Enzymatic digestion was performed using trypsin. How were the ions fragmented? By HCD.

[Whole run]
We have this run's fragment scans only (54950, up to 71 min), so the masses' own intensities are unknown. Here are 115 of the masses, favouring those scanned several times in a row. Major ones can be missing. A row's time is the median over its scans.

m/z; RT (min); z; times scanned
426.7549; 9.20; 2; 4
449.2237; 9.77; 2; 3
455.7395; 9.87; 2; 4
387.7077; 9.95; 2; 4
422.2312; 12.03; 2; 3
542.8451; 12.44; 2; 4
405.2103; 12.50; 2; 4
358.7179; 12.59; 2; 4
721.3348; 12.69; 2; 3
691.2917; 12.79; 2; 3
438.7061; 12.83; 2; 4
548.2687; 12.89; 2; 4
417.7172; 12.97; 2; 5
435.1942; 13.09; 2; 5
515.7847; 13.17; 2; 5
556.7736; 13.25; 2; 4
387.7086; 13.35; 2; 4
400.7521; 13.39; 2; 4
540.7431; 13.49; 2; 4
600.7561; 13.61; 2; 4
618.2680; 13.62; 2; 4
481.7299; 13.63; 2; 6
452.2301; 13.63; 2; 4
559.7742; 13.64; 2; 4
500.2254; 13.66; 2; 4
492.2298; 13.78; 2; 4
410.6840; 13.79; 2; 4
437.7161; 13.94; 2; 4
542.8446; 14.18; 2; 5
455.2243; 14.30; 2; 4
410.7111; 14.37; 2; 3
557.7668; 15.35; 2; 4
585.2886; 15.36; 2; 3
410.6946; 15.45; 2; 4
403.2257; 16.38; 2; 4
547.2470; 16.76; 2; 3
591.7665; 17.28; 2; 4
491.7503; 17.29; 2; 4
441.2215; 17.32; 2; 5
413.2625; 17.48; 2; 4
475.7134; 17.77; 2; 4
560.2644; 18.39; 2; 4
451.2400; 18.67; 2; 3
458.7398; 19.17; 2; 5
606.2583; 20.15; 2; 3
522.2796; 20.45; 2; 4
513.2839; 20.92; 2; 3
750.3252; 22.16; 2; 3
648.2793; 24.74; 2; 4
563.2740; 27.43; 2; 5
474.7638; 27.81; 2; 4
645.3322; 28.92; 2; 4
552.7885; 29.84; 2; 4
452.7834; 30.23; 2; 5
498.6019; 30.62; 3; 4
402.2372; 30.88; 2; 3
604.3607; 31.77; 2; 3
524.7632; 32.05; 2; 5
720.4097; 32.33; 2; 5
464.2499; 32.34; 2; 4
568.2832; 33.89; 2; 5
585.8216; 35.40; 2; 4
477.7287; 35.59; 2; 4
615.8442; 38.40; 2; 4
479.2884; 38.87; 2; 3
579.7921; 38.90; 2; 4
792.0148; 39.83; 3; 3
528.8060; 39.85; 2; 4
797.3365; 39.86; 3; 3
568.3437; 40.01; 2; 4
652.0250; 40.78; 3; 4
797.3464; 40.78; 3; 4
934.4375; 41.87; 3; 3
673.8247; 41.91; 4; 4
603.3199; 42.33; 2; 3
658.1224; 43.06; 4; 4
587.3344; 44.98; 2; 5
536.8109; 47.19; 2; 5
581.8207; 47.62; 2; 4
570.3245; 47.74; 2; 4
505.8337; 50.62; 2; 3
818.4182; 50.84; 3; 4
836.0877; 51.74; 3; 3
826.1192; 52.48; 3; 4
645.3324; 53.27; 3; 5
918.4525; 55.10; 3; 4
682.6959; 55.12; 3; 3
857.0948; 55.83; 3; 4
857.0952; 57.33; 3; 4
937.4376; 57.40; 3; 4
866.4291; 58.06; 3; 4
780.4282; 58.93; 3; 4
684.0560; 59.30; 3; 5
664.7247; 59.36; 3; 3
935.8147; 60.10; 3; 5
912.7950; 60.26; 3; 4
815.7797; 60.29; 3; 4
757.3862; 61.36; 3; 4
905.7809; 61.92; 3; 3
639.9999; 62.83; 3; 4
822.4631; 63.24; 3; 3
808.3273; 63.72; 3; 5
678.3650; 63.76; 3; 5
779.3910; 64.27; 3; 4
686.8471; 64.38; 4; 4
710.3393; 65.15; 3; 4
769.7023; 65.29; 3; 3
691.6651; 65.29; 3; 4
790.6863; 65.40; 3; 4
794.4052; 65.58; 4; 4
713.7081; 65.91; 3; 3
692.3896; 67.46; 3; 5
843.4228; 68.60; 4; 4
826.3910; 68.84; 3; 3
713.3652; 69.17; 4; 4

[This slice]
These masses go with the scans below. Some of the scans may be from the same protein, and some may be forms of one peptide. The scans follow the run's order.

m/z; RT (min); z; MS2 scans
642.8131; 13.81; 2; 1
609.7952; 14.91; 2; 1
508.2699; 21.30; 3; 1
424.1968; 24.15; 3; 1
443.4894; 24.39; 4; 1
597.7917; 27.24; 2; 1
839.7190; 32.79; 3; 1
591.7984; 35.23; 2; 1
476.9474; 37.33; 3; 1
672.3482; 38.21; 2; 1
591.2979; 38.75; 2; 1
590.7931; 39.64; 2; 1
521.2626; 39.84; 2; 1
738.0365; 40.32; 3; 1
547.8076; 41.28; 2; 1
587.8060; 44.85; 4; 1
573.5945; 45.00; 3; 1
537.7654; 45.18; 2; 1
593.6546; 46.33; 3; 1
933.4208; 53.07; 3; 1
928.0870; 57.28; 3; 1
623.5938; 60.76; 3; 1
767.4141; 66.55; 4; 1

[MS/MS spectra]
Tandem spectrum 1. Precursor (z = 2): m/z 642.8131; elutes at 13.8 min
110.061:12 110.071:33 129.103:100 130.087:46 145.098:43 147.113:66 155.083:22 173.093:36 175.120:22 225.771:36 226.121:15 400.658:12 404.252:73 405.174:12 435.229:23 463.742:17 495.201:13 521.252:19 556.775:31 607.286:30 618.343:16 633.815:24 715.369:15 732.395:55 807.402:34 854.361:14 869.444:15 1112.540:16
Marked peaks: imm(H) = 110.07; y1-H2O = 129.10; y1-NH3 = 130.09; a2 = 145.10; y1 = 147.11; b2-H2O = 155.08; b2 = 173.09; b3-H2O = 226.12; y4 = 404.25; y8 2+ = 435.23; y9 2+ = 463.74; y10 2+ = 521.25; y11 2+ = 556.78; y12 2+ = 607.29; y6 = 618.34; p-H2O 2+ = 633.82; y7-NH3 = 715.37; y7 = 732.40; y8 = 869.44; y11 = 1112.54
Potential peptides:
#1 ATADGHNVDSGLK [very high]

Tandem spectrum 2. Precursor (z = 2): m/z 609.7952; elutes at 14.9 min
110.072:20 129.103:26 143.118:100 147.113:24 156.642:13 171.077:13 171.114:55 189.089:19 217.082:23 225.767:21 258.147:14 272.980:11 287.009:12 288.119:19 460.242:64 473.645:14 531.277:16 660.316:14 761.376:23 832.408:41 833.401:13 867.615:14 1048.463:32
Marked peaks: y1-H2O = 129.10; a2 = 143.12; y1 = 147.11; b2 = 171.11; SE-CO internal = 189.09; SE internal = 217.08; b3 = 258.15; SEA internal = 288.12; y4 = 460.24; y5 = 531.28; y6 = 660.32; y7 = 761.38; y8 = 832.41; y10 = 1048.46
Potential peptides:
#1 AVSEATEAPSEK [very high]

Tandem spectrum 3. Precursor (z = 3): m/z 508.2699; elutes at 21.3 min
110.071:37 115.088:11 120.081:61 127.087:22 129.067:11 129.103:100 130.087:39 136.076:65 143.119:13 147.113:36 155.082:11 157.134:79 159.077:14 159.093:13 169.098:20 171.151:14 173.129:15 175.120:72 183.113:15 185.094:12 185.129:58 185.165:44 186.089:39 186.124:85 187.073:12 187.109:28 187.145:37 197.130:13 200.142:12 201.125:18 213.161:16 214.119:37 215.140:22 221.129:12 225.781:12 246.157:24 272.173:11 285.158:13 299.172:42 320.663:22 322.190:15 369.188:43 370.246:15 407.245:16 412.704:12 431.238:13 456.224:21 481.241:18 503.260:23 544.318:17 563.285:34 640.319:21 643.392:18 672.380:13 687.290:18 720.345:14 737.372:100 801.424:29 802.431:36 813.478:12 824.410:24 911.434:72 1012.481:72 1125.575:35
Marked peaks: imm(H) = 110.07; a2 = 157.13; y1 = 175.12; SP internal = 185.09; b2 = 185.13; VL-CO internal = 185.17; AN internal = 186.09; NV-CO internal = 186.12; LT-CO internal = 187.15; LT-H2O internal = 197.13; VL internal = 213.16; NV internal = 214.12; LT internal = 215.14; y2 = 246.16; ANV internal = 285.16; b3 = 299.17; y5 2+ = 320.66; y6 2+ = 369.19; y7 2+ = 412.70; y8 2+ = 456.22; y4 = 503.26; y10 2+ = 563.29; y5 = 640.32; y6-NH3 = 720.35; y6 = 737.37; y7 = 824.41; y8 = 911.43; y9 = 1012.48; y10 = 1125.58
Potential peptides:
#1 LANVLTSSPHQEAR [very high]

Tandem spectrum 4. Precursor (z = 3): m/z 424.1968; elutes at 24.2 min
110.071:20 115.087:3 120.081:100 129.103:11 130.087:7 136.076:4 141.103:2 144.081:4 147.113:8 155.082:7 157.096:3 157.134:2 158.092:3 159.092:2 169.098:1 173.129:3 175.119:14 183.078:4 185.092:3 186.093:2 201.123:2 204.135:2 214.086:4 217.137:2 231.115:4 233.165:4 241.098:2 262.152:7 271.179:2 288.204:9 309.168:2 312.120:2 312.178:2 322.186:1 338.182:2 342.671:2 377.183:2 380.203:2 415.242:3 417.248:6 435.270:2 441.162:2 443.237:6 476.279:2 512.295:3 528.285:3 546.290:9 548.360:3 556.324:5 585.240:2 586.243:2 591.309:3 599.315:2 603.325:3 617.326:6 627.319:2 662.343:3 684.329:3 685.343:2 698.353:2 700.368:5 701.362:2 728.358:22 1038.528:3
Marked peaks: imm(H) = 110.07; imm(F) = 120.08; y1-H2O = 129.10; y1-NH3 = 130.09; y1 = 147.11; b2-CH4SO = 231.12; HSL internal = 338.18; y4 = 476.28
Potential peptides:
#1 FM(ox)ESFHSLEK [low]

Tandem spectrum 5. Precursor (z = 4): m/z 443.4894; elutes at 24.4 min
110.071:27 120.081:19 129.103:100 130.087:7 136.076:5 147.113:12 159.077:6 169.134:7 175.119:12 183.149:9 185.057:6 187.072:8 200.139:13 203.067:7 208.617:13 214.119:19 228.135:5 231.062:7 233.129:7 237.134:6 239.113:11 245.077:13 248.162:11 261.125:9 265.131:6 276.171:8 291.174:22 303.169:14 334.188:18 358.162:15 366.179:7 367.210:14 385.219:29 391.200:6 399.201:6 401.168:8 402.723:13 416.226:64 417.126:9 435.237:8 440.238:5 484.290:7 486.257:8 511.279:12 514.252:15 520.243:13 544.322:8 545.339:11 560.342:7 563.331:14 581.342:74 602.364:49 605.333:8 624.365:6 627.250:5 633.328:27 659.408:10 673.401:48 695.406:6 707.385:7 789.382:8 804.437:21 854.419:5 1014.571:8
Marked peaks: imm(Y) = 136.08; y1 = 175.12; y4 2+ = 208.62; y4-NH3 = 399.20; b4 = 401.17; y7 2+ = 402.72; y4 = 416.23; y5 = 544.32; y10-NH3 2+ = 563.33; y6 = 707.39; y7 = 804.44; b8 = 854.42; y9 = 1014.57
Potential peptides:
#1 IDDGEVKPIPYKPGSR [very high]

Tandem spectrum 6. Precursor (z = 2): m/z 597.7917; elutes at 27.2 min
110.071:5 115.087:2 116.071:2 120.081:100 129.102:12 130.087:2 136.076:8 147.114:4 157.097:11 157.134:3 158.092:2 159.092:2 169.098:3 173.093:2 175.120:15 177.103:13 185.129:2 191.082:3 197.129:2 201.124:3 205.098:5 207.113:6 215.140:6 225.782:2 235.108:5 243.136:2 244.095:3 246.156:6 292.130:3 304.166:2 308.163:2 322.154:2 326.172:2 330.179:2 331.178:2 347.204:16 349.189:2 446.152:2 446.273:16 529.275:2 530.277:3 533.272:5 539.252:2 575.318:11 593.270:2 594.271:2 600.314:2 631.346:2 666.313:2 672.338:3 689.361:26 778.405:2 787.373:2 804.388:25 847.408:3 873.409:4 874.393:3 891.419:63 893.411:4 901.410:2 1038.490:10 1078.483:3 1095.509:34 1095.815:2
Marked peaks: imm(F) = 120.08; a2 = 129.10; b2 = 157.10; y1-NH3 = 158.09; TA internal = 173.09; y1 = 175.12; GF-CO internal = 177.10; VT internal = 201.12; GF internal = 205.10; FS-CO internal = 207.11; FS internal = 235.11; NE internal = 244.10; y2 = 246.16; GFS internal = 292.13; b3 = 304.17; y3-NH3 = 330.18; y3 = 347.20; SDNE internal = 446.15; y4 = 446.27; y10-H2O 2+ = 539.25; y5 = 575.32; y6-NH3 = 672.34; y6 = 689.36; y7 = 804.39; y8-H2O = 873.41; y8-NH3 = 874.39; y8 = 891.42; y9 = 1038.49; y10-NH3 = 1078.48; y10 = 1095.51
Potential peptides:
#1 VGFSDNEVTAR [very high]

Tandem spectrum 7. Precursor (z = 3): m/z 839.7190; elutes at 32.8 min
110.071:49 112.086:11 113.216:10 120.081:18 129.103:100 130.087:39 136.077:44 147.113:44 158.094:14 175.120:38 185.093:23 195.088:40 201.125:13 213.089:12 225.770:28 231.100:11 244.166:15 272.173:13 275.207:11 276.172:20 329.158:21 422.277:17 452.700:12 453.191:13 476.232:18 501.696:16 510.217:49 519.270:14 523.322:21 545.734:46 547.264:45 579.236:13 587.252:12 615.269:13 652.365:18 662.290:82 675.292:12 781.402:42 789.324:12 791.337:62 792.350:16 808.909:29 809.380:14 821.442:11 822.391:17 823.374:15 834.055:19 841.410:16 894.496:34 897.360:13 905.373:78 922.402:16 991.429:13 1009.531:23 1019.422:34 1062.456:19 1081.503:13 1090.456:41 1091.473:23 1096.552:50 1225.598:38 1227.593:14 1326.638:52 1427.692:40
Marked peaks: imm(R-NH3) = 112.09; imm(F) = 120.08; y1-H2O = 129.10; y1-NH3 = 130.09; y1 = 147.11; TE-H2O internal = 213.09; TE internal = 231.10; y2 = 275.21; FK internal = 276.17; b3 = 329.16; y3 = 422.28; b8 2+ = 453.19; b4 = 476.23; b9-NH3 2+ = 501.70; b9 2+ = 510.22; a5 = 519.27; y4 = 523.32; b10 2+ = 545.73; b5 = 547.26; b11-H2O 2+ = 587.25; y5 = 652.37; b6 = 662.29; y6 = 781.40; b7 = 791.34; p-NH3 3+ = 834.06; y7 = 894.50; b8 = 905.37; a9 = 991.43; y8 = 1009.53; b9 = 1019.42; a10 = 1062.46; b10 = 1090.46; y9 = 1096.55; y10 = 1225.60; y11 = 1326.64; y12 = 1427.69
Potential peptides:
#1 RGDFADENNATTESDIEETFKK [very high]

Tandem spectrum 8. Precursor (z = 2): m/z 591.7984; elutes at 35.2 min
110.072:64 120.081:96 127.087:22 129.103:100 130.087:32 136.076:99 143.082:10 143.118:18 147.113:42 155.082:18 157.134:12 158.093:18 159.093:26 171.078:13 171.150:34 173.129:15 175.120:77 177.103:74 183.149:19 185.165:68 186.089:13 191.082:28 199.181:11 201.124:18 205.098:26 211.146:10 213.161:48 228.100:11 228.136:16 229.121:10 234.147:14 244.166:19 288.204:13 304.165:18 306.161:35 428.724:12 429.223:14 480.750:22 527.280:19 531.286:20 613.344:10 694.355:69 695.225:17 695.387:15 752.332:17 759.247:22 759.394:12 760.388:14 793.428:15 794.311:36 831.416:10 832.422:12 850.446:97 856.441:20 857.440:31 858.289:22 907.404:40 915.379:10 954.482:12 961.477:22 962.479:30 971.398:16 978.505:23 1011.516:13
Marked peaks: imm(F) = 120.08; imm(Y) = 136.08; y1-NH3 = 158.09; y1 = 175.12; a2 = 177.10; b2 = 205.10; y2 = 304.17; y8-H2O 2+ = 480.75; y4 = 531.29; y5 = 694.36; y6 = 793.43; y7 = 850.45; y8-NH3 = 961.48; y8 = 978.51
Potential peptides:
#1 GFQGVYNLER [very high]

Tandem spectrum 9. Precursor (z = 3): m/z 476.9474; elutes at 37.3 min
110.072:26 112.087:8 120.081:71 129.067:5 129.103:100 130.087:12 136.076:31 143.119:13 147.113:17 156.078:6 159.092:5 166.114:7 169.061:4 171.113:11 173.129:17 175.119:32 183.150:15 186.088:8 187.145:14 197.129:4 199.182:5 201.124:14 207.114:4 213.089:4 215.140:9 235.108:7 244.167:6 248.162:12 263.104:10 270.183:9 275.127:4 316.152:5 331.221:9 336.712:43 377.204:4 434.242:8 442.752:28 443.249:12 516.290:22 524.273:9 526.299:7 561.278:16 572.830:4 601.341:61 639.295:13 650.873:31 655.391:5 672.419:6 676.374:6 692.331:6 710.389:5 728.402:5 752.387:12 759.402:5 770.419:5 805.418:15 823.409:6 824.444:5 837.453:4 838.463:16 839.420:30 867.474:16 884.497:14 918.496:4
Marked peaks: imm(R-NH3) = 112.09; imm(F) = 120.08; y2 2+ = 166.11; y1 = 175.12; VGL internal = 270.18; y2 = 331.22; y5 2+ = 336.71; y7-NH3 2+ = 434.24; y7 2+ = 442.75; y8 2+ = 516.29; y9 2+ = 572.83; y10 2+ = 601.34; y11 2+ = 650.87; y5-NH3 = 655.39; y5 = 672.42; PDVLER internal = 710.39; y6-NH3 = 770.42; y7-NH3 = 867.47; y7 = 884.50
Potential peptides:
#1 KVGLFPDVLERR [very high]

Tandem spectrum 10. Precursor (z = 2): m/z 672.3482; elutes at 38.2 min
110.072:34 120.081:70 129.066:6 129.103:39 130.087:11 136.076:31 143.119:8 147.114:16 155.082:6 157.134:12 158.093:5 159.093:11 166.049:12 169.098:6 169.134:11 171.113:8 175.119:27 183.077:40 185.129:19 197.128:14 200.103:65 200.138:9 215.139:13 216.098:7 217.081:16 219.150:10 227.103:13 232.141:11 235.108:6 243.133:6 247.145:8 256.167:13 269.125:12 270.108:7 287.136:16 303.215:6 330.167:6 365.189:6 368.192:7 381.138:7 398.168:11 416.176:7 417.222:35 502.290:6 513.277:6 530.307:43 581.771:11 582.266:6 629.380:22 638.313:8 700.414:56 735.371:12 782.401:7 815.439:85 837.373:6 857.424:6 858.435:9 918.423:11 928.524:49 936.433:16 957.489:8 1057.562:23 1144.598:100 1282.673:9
Marked peaks: AV-CO internal = 143.12; y1-NH3 = 158.09; AV internal = 171.11; y1 = 175.12; b2-NH3 = 183.08; b2 = 200.10; EI-CO internal = 215.14; QS internal = 216.10; SE internal = 217.08; y2 = 232.14; EI internal = 243.13; b3-H2O = 269.13; b3-NH3 = 270.11; b3 = 287.14; SEI internal = 330.17; b4-H2O = 398.17; b4 = 416.18; y4 = 417.22; y5-NH3 = 513.28; y5 = 530.31; y6 = 629.38; y7 = 700.41; y8 = 815.44; y9 = 928.52; y10 = 1057.56; y11 = 1144.60
Potential peptides:
#1 AQSEIDAVLGQGR [very high]

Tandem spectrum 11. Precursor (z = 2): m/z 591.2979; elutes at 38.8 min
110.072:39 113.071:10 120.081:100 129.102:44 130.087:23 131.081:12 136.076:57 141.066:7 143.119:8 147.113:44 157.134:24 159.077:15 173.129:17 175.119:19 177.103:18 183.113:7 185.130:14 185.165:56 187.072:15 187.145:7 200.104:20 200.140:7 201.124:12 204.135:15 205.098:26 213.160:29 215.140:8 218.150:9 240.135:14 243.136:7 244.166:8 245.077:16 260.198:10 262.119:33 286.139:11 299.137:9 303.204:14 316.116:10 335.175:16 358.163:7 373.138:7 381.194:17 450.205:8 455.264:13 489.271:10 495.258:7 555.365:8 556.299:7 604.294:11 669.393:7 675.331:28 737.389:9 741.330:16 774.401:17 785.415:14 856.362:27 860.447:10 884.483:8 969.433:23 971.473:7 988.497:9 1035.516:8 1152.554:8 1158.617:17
Marked peaks: y1-H2O = 129.10; y1-NH3 = 130.09; imm(Y) = 136.08; y1 = 147.11; a2 = 185.17; b2 = 213.16; IDG internal = 286.14; y3 = 335.18; y4 = 450.21; y7 = 741.33; y8 = 856.36; y9 = 969.43
Potential peptides:
#1 LVIDGAYDGMK [high]
Probably co-isolated: FGGFVADADVGK [z=2] - y2 = 204.14; b2 = 205.10; b3 = 262.12; y3 = 303.20; y5 = 489.27; y6 = 604.29; y7 = 675.33; y8 = 774.40; y11 = 1035.52

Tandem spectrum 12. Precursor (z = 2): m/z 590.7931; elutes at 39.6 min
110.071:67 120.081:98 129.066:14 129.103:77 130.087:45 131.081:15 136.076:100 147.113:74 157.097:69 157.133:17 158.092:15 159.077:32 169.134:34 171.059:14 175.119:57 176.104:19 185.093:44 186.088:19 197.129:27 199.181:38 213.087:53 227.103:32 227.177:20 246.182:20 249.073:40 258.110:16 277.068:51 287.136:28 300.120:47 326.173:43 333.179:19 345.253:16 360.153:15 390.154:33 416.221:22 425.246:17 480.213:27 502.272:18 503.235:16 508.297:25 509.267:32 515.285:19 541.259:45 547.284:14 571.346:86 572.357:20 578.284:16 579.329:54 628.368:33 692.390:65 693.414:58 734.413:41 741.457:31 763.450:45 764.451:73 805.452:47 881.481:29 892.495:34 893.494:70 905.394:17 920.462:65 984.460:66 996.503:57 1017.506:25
Marked peaks: imm(F) = 120.08; y1-H2O = 129.10; y1-NH3 = 130.09; imm(Y) = 136.08; y1 = 147.11; a2 = 157.10; b2 = 185.09; y2 = 246.18; b3 = 300.12; PEV internal = 326.17; y3 = 345.25; PDF internal = 360.15; y9 2+ = 547.28; y5 = 571.35; y6 = 734.41; y7 = 881.48; y8 = 996.50
Potential peptides:
#1 SPDFYPEVVK [high]

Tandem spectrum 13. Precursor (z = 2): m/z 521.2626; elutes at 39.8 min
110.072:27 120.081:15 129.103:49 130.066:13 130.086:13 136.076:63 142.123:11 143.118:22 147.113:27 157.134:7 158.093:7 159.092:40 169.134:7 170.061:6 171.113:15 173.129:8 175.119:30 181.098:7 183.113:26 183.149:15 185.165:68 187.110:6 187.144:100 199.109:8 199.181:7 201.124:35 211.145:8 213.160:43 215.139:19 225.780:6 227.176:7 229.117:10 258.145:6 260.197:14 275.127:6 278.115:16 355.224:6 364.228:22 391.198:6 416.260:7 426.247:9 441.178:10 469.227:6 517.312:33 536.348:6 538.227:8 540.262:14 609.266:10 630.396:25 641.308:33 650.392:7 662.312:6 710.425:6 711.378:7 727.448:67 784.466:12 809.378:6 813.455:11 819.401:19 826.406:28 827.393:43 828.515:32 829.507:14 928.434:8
Marked peaks: imm(Y) = 136.08; y1-NH3 = 158.09; imm(W) = 159.09; y1 = 175.12; a2 = 187.14; b2 = 215.14; y3 = 469.23; y4 = 540.26; y5 = 641.31; y6-H2O = 809.38; y6 = 827.39; y7 = 928.43
Potential peptides:
#1 LTWTAMYR [very high]
Probably co-isolated: LVTPLTLQR [z=2] - b2 = 213.16; y3 = 416.26; y4 = 517.31; y5 = 630.40; y6 = 727.45

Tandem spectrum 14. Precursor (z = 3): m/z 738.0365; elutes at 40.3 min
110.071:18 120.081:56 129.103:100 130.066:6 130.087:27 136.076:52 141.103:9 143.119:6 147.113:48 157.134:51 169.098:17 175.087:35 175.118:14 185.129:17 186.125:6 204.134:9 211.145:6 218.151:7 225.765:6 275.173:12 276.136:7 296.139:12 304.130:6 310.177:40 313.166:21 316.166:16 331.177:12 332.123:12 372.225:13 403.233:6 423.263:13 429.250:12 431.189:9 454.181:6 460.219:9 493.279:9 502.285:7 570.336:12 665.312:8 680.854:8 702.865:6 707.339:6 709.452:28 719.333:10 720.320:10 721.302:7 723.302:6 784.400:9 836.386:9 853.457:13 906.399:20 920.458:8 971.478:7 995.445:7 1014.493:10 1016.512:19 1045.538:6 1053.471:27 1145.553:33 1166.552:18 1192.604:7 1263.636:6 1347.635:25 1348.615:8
Marked peaks: imm(F) = 120.08; y1-H2O = 129.10; y1-NH3 = 130.09; imm(Y) = 136.08; y1 = 147.11; a2 = 157.13; b2 = 185.13; y2-H2O = 186.13; y2 = 204.13; y3 = 275.17; y4 = 403.23; y12 2+ = 702.87; y13 2+ = 784.40; y16 2+ = 920.46; y18 2+ = 1014.49
Potential peptides:
#1 AISTSNAYNDQFRELVQAGK [high]

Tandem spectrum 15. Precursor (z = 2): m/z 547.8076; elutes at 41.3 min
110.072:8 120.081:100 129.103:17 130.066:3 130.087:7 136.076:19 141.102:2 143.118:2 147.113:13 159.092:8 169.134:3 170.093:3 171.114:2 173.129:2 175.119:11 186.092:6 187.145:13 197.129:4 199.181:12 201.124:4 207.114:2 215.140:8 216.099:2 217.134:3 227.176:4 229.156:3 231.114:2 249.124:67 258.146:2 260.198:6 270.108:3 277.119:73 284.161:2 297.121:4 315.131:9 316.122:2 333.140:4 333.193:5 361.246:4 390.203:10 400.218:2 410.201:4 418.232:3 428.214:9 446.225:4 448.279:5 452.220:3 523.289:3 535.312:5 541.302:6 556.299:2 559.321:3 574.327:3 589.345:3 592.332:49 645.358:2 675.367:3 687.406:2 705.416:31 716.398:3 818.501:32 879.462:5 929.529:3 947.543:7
Marked peaks: imm(F) = 120.08; y1-H2O = 129.10; y1-NH3 = 130.09; IG-CO internal = 143.12; y1 = 147.11; IG internal = 171.11; TI-CO internal = 187.15; TI-H2O internal = 197.13; LI-CO internal = 199.18; TI internal = 215.14; LI internal = 227.18; a2 = 249.12; IGS internal = 258.15; y2 = 260.20; b2 = 277.12; GSST internal = 333.14; y3 = 361.25; b3 = 390.20; y4 = 448.28; y5 = 535.31; y6-H2O = 574.33; y6 = 592.33; y7-H2O = 687.41; y7 = 705.42; y8 = 818.50; y9-H2O = 929.53; y9 = 947.54
Potential peptides:
#1 FELIGSSTIK [very high]

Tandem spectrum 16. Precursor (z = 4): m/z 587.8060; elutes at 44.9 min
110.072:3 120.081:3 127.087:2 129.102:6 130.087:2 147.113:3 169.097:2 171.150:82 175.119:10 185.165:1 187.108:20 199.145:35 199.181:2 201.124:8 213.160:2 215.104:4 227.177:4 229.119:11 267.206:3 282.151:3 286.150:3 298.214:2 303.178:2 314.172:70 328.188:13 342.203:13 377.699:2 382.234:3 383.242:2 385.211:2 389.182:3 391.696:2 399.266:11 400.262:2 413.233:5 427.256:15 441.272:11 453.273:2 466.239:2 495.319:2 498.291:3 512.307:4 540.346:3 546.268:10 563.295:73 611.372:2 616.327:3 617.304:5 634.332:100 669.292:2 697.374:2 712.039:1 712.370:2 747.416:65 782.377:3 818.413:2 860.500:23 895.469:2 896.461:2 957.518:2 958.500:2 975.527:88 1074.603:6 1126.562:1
Marked peaks: imm(H) = 110.07; imm(F) = 120.08; y1-H2O = 129.10; y1-NH3 = 130.09; y1 = 147.11; a2 = 187.11; b2 = 215.10; y3 = 383.24; y6 2+ = 413.23; y5 = 697.37; y18 3+ = 712.04; y18 3+ M+1 = 712.37; y9 = 1126.56
Potential peptides:
#1 DVPGTHEFLLLDEGKWQHVK [high]
Probably co-isolated: VVDLLAPYQR [z=2] - y1 = 175.12; b2 = 199.15; y2 = 303.18; b3 = 314.17; b4 = 427.26; y3 = 466.24; y4 = 563.30; b6 = 611.37; y5 = 634.33; y6 = 747.42; y7 = 860.50; y8 = 975.53

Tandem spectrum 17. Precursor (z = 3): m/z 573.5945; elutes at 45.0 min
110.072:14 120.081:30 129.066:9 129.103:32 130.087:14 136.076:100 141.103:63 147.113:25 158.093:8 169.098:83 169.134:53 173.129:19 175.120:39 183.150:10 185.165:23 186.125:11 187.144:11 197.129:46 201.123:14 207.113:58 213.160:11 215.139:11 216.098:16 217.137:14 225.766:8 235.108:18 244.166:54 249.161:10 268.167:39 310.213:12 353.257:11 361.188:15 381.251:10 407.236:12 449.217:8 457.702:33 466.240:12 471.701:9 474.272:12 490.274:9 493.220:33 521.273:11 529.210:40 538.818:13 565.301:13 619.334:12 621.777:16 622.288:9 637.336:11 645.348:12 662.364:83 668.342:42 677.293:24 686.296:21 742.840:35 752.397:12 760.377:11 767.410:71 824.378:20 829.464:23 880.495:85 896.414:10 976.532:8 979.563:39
Marked peaks: imm(Y) = 136.08; y1-NH3 = 158.09; y1 = 175.12; a2 = 207.11; b2 = 235.11; y3-NH3 = 449.22; y3 = 466.24; y10 2+ = 621.78; y5 = 662.36; y11-H2O 2+ = 677.29; y11 2+ = 686.30; y12 2+ = 742.84; y13 2+ = 824.38
Potential peptides:
#1 AYIEALNEDPVQYR with a calcium ion in place of two protons (+37.947 Da); the site is not settled [high]

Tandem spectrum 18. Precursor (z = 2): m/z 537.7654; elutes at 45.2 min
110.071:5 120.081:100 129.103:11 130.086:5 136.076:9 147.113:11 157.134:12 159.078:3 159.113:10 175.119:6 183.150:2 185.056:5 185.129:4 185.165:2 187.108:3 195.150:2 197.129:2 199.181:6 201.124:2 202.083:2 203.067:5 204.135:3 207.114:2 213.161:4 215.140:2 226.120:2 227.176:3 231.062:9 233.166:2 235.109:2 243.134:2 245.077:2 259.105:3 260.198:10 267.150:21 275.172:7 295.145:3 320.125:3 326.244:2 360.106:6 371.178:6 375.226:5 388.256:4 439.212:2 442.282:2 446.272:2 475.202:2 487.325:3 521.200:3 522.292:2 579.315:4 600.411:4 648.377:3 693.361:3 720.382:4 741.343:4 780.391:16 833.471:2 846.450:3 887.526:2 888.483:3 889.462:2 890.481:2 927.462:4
Marked peaks: imm(F) = 120.08; y1-H2O = 129.10; y1-NH3 = 130.09; y1 = 147.11; SN internal = 202.08; FS-CO internal = 207.11; FS internal = 235.11; SNG internal = 259.11; y2 = 260.20; a2 = 267.15; b2 = 295.15; GFD internal = 320.13; y3 = 375.23; y4 = 522.29; y5 = 579.32; y6 = 693.36; y7 = 780.39; y8 = 927.46
Potential peptides:
#1 FFSNGFDLK [very high]

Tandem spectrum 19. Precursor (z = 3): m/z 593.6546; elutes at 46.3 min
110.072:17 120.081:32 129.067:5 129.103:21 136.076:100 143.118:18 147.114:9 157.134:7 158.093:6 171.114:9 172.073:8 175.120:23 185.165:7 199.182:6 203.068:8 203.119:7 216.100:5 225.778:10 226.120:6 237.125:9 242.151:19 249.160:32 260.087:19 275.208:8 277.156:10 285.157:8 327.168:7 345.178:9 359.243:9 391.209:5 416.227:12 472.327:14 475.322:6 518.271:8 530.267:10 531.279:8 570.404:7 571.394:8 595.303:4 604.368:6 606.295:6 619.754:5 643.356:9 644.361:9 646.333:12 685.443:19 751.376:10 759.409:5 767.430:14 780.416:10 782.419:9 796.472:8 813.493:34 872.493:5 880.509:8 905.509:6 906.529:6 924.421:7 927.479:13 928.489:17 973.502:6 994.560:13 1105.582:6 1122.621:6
Marked peaks: b2 = 129.07; y1-H2O = 129.10; imm(Y) = 136.08; y1 = 147.11; b3 = 242.15; y2 = 275.21; LGN internal = 285.16; y4 = 475.32; y5 = 604.37; y6 = 767.43; y7 = 880.51; y8 = 994.56; y9-NH3 = 1105.58; y9 = 1122.62
Potential peptides:
#1 AGILGNMQNLYETVKK [moderate]
#2 AGLLGNMQNLYETVKK [very low]
Probably co-isolated: YLDENTIFHLNPSGR [z=3] - y1 = 175.12; b2 = 277.16; y4 = 416.23; y5 = 530.27; y6 = 643.36; y7 = 780.42; y8 = 927.48

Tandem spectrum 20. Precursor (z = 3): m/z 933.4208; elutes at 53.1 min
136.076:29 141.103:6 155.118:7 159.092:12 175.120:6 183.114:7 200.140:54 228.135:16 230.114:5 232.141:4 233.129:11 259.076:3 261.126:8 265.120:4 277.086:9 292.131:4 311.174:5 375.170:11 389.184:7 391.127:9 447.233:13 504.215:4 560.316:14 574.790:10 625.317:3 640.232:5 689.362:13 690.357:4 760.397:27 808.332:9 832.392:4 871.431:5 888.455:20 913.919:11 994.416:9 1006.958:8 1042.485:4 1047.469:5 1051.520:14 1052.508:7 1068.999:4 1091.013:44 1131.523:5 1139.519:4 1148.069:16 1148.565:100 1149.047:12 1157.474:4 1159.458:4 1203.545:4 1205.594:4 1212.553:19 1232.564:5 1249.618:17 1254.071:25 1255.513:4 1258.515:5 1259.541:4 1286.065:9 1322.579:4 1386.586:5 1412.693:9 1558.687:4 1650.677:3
Marked peaks: no assignments
Potential peptides: not identified

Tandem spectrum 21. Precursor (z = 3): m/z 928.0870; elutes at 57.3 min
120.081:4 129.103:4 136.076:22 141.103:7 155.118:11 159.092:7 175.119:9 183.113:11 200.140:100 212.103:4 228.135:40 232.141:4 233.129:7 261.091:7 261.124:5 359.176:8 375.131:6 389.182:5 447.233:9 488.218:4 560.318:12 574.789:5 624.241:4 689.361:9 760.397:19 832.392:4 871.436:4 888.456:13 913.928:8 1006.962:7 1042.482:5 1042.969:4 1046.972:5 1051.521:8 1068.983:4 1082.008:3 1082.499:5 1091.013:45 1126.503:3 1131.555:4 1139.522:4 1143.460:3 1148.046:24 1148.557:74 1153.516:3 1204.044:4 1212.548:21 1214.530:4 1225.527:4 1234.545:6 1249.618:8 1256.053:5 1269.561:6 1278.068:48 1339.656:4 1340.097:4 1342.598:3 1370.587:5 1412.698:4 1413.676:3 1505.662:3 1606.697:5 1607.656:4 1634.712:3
Marked peaks: no assignments
Potential peptides: unknown

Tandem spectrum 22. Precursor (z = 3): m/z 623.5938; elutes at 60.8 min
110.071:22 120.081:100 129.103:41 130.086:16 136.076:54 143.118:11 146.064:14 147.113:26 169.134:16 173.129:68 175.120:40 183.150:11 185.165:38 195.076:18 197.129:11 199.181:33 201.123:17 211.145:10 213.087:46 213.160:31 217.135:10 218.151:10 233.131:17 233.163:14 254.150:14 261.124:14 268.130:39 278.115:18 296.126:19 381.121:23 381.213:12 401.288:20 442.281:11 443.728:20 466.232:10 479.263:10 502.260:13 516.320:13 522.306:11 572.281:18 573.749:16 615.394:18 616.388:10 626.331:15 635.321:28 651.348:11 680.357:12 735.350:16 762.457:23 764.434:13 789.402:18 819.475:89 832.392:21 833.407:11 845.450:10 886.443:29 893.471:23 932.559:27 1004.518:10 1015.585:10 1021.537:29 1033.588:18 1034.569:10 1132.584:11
Marked peaks: imm(F) = 120.08; imm(Y) = 136.08; a2 = 173.13; y1 = 175.12; b2 = 201.12; y4 = 572.28; y5 = 735.35; y6 = 832.39
Potential peptides:
#1 SIDEYDYLPYFYSR with a calcium ion in place of two protons (+37.947 Da) (unlocalised) [low]

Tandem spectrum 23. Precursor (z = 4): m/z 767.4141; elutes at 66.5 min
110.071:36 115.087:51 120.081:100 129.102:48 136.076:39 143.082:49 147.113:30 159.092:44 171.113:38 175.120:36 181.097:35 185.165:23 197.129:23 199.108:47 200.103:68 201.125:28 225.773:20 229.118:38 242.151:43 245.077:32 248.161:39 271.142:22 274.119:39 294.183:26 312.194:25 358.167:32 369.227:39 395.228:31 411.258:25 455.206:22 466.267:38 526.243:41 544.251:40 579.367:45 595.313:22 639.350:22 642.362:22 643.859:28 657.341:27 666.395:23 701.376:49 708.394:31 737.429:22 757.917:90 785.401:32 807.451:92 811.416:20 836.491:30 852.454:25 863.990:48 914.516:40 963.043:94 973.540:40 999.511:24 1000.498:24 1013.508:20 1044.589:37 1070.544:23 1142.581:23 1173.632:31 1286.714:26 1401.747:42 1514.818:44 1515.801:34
Marked peaks: imm(H) = 110.07; a2 = 115.09; imm(F) = 120.08; y1-H2O = 129.10; b2 = 143.08; y1 = 147.11; imm(W) = 159.09; PT-CO internal = 171.11; PT-H2O internal = 181.10; PT internal = 199.11; b3 = 200.10; LD-CO internal = 201.13; LD internal = 229.12; IQ internal = 242.15; DE internal = 245.08; y2 = 248.16; b4 = 271.14; SW internal = 274.12; PTL-H2O internal = 294.18; PTL internal = 312.19; b5 = 358.17; y3 = 395.23; PTLV internal = 411.26; y4 = 466.27; b6-H2O = 526.24; b6 = 544.25; y5 = 595.31; y17 3+ = 642.36; y11 2+ = 643.86; b7 = 657.34; y12 2+ = 701.38; y6 = 708.39; y13 2+ = 757.92; b8 = 785.40; y14 2+ = 807.45; y7 = 836.49; y15 2+ = 863.99; y16 2+ = 914.52; y17 2+ = 963.04; y8 = 973.54; b10 = 1013.51; y9 = 1044.59; y10 = 1173.63; y11 = 1286.71; y12 = 1401.75; y13 = 1514.82
Potential peptides:
#1 AAGASWIQLDEPTLVLDLEAHKLEAFTK [high]
Probably co-isolated: KIDDVVEEAVEFADASPLPPR [z=3] - y1 = 175.12; y3 = 369.23; y5 = 579.37; y6 = 666.40; y7 = 737.43; y8 = 852.45

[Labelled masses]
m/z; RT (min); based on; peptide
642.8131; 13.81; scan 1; ATADGHNVDSGLK
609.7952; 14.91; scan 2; AVSEATEAPSEK
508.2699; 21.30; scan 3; LANVLTSSPHQEAR
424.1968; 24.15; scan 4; FM(ox)ESFHSLEK (uncertain)
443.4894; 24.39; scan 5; IDDGEVKPIPYKPGSR
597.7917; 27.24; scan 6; VGFSDNEVTAR
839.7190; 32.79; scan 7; RGDFADENNATTESDIEETFKK
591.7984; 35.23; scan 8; GFQGVYNLER
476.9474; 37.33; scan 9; KVGLFPDVLERR
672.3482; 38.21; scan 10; AQSEIDAVLGQGR
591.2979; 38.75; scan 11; LVIDGAYDGMK
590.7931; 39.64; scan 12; SPDFYPEVVK
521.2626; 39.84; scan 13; LTWTAMYR
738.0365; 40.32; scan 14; AISTSNAYNDQFRELVQAGK
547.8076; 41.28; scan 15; FELIGSSTIK
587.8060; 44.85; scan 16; DVPGTHEFLLLDEGKWQHVK
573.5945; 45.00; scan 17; AYIEALNEDPVQYR with a calcium ion in place of two protons (+37.947 Da) (unlocalised)
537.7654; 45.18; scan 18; FFSNGFDLK
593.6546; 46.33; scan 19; AGILGNMQNLYETVKK (I or L uncertain)
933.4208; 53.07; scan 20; not assigned
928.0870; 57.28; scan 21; not assigned
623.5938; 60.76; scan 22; SIDEYDYLPYFYSR, carrying a calcium ion in place of two protons (+37.947 Da) at an undetermined site (only a guess)
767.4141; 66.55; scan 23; AAGASWIQLDEPTLVLDLEAHKLEAFTK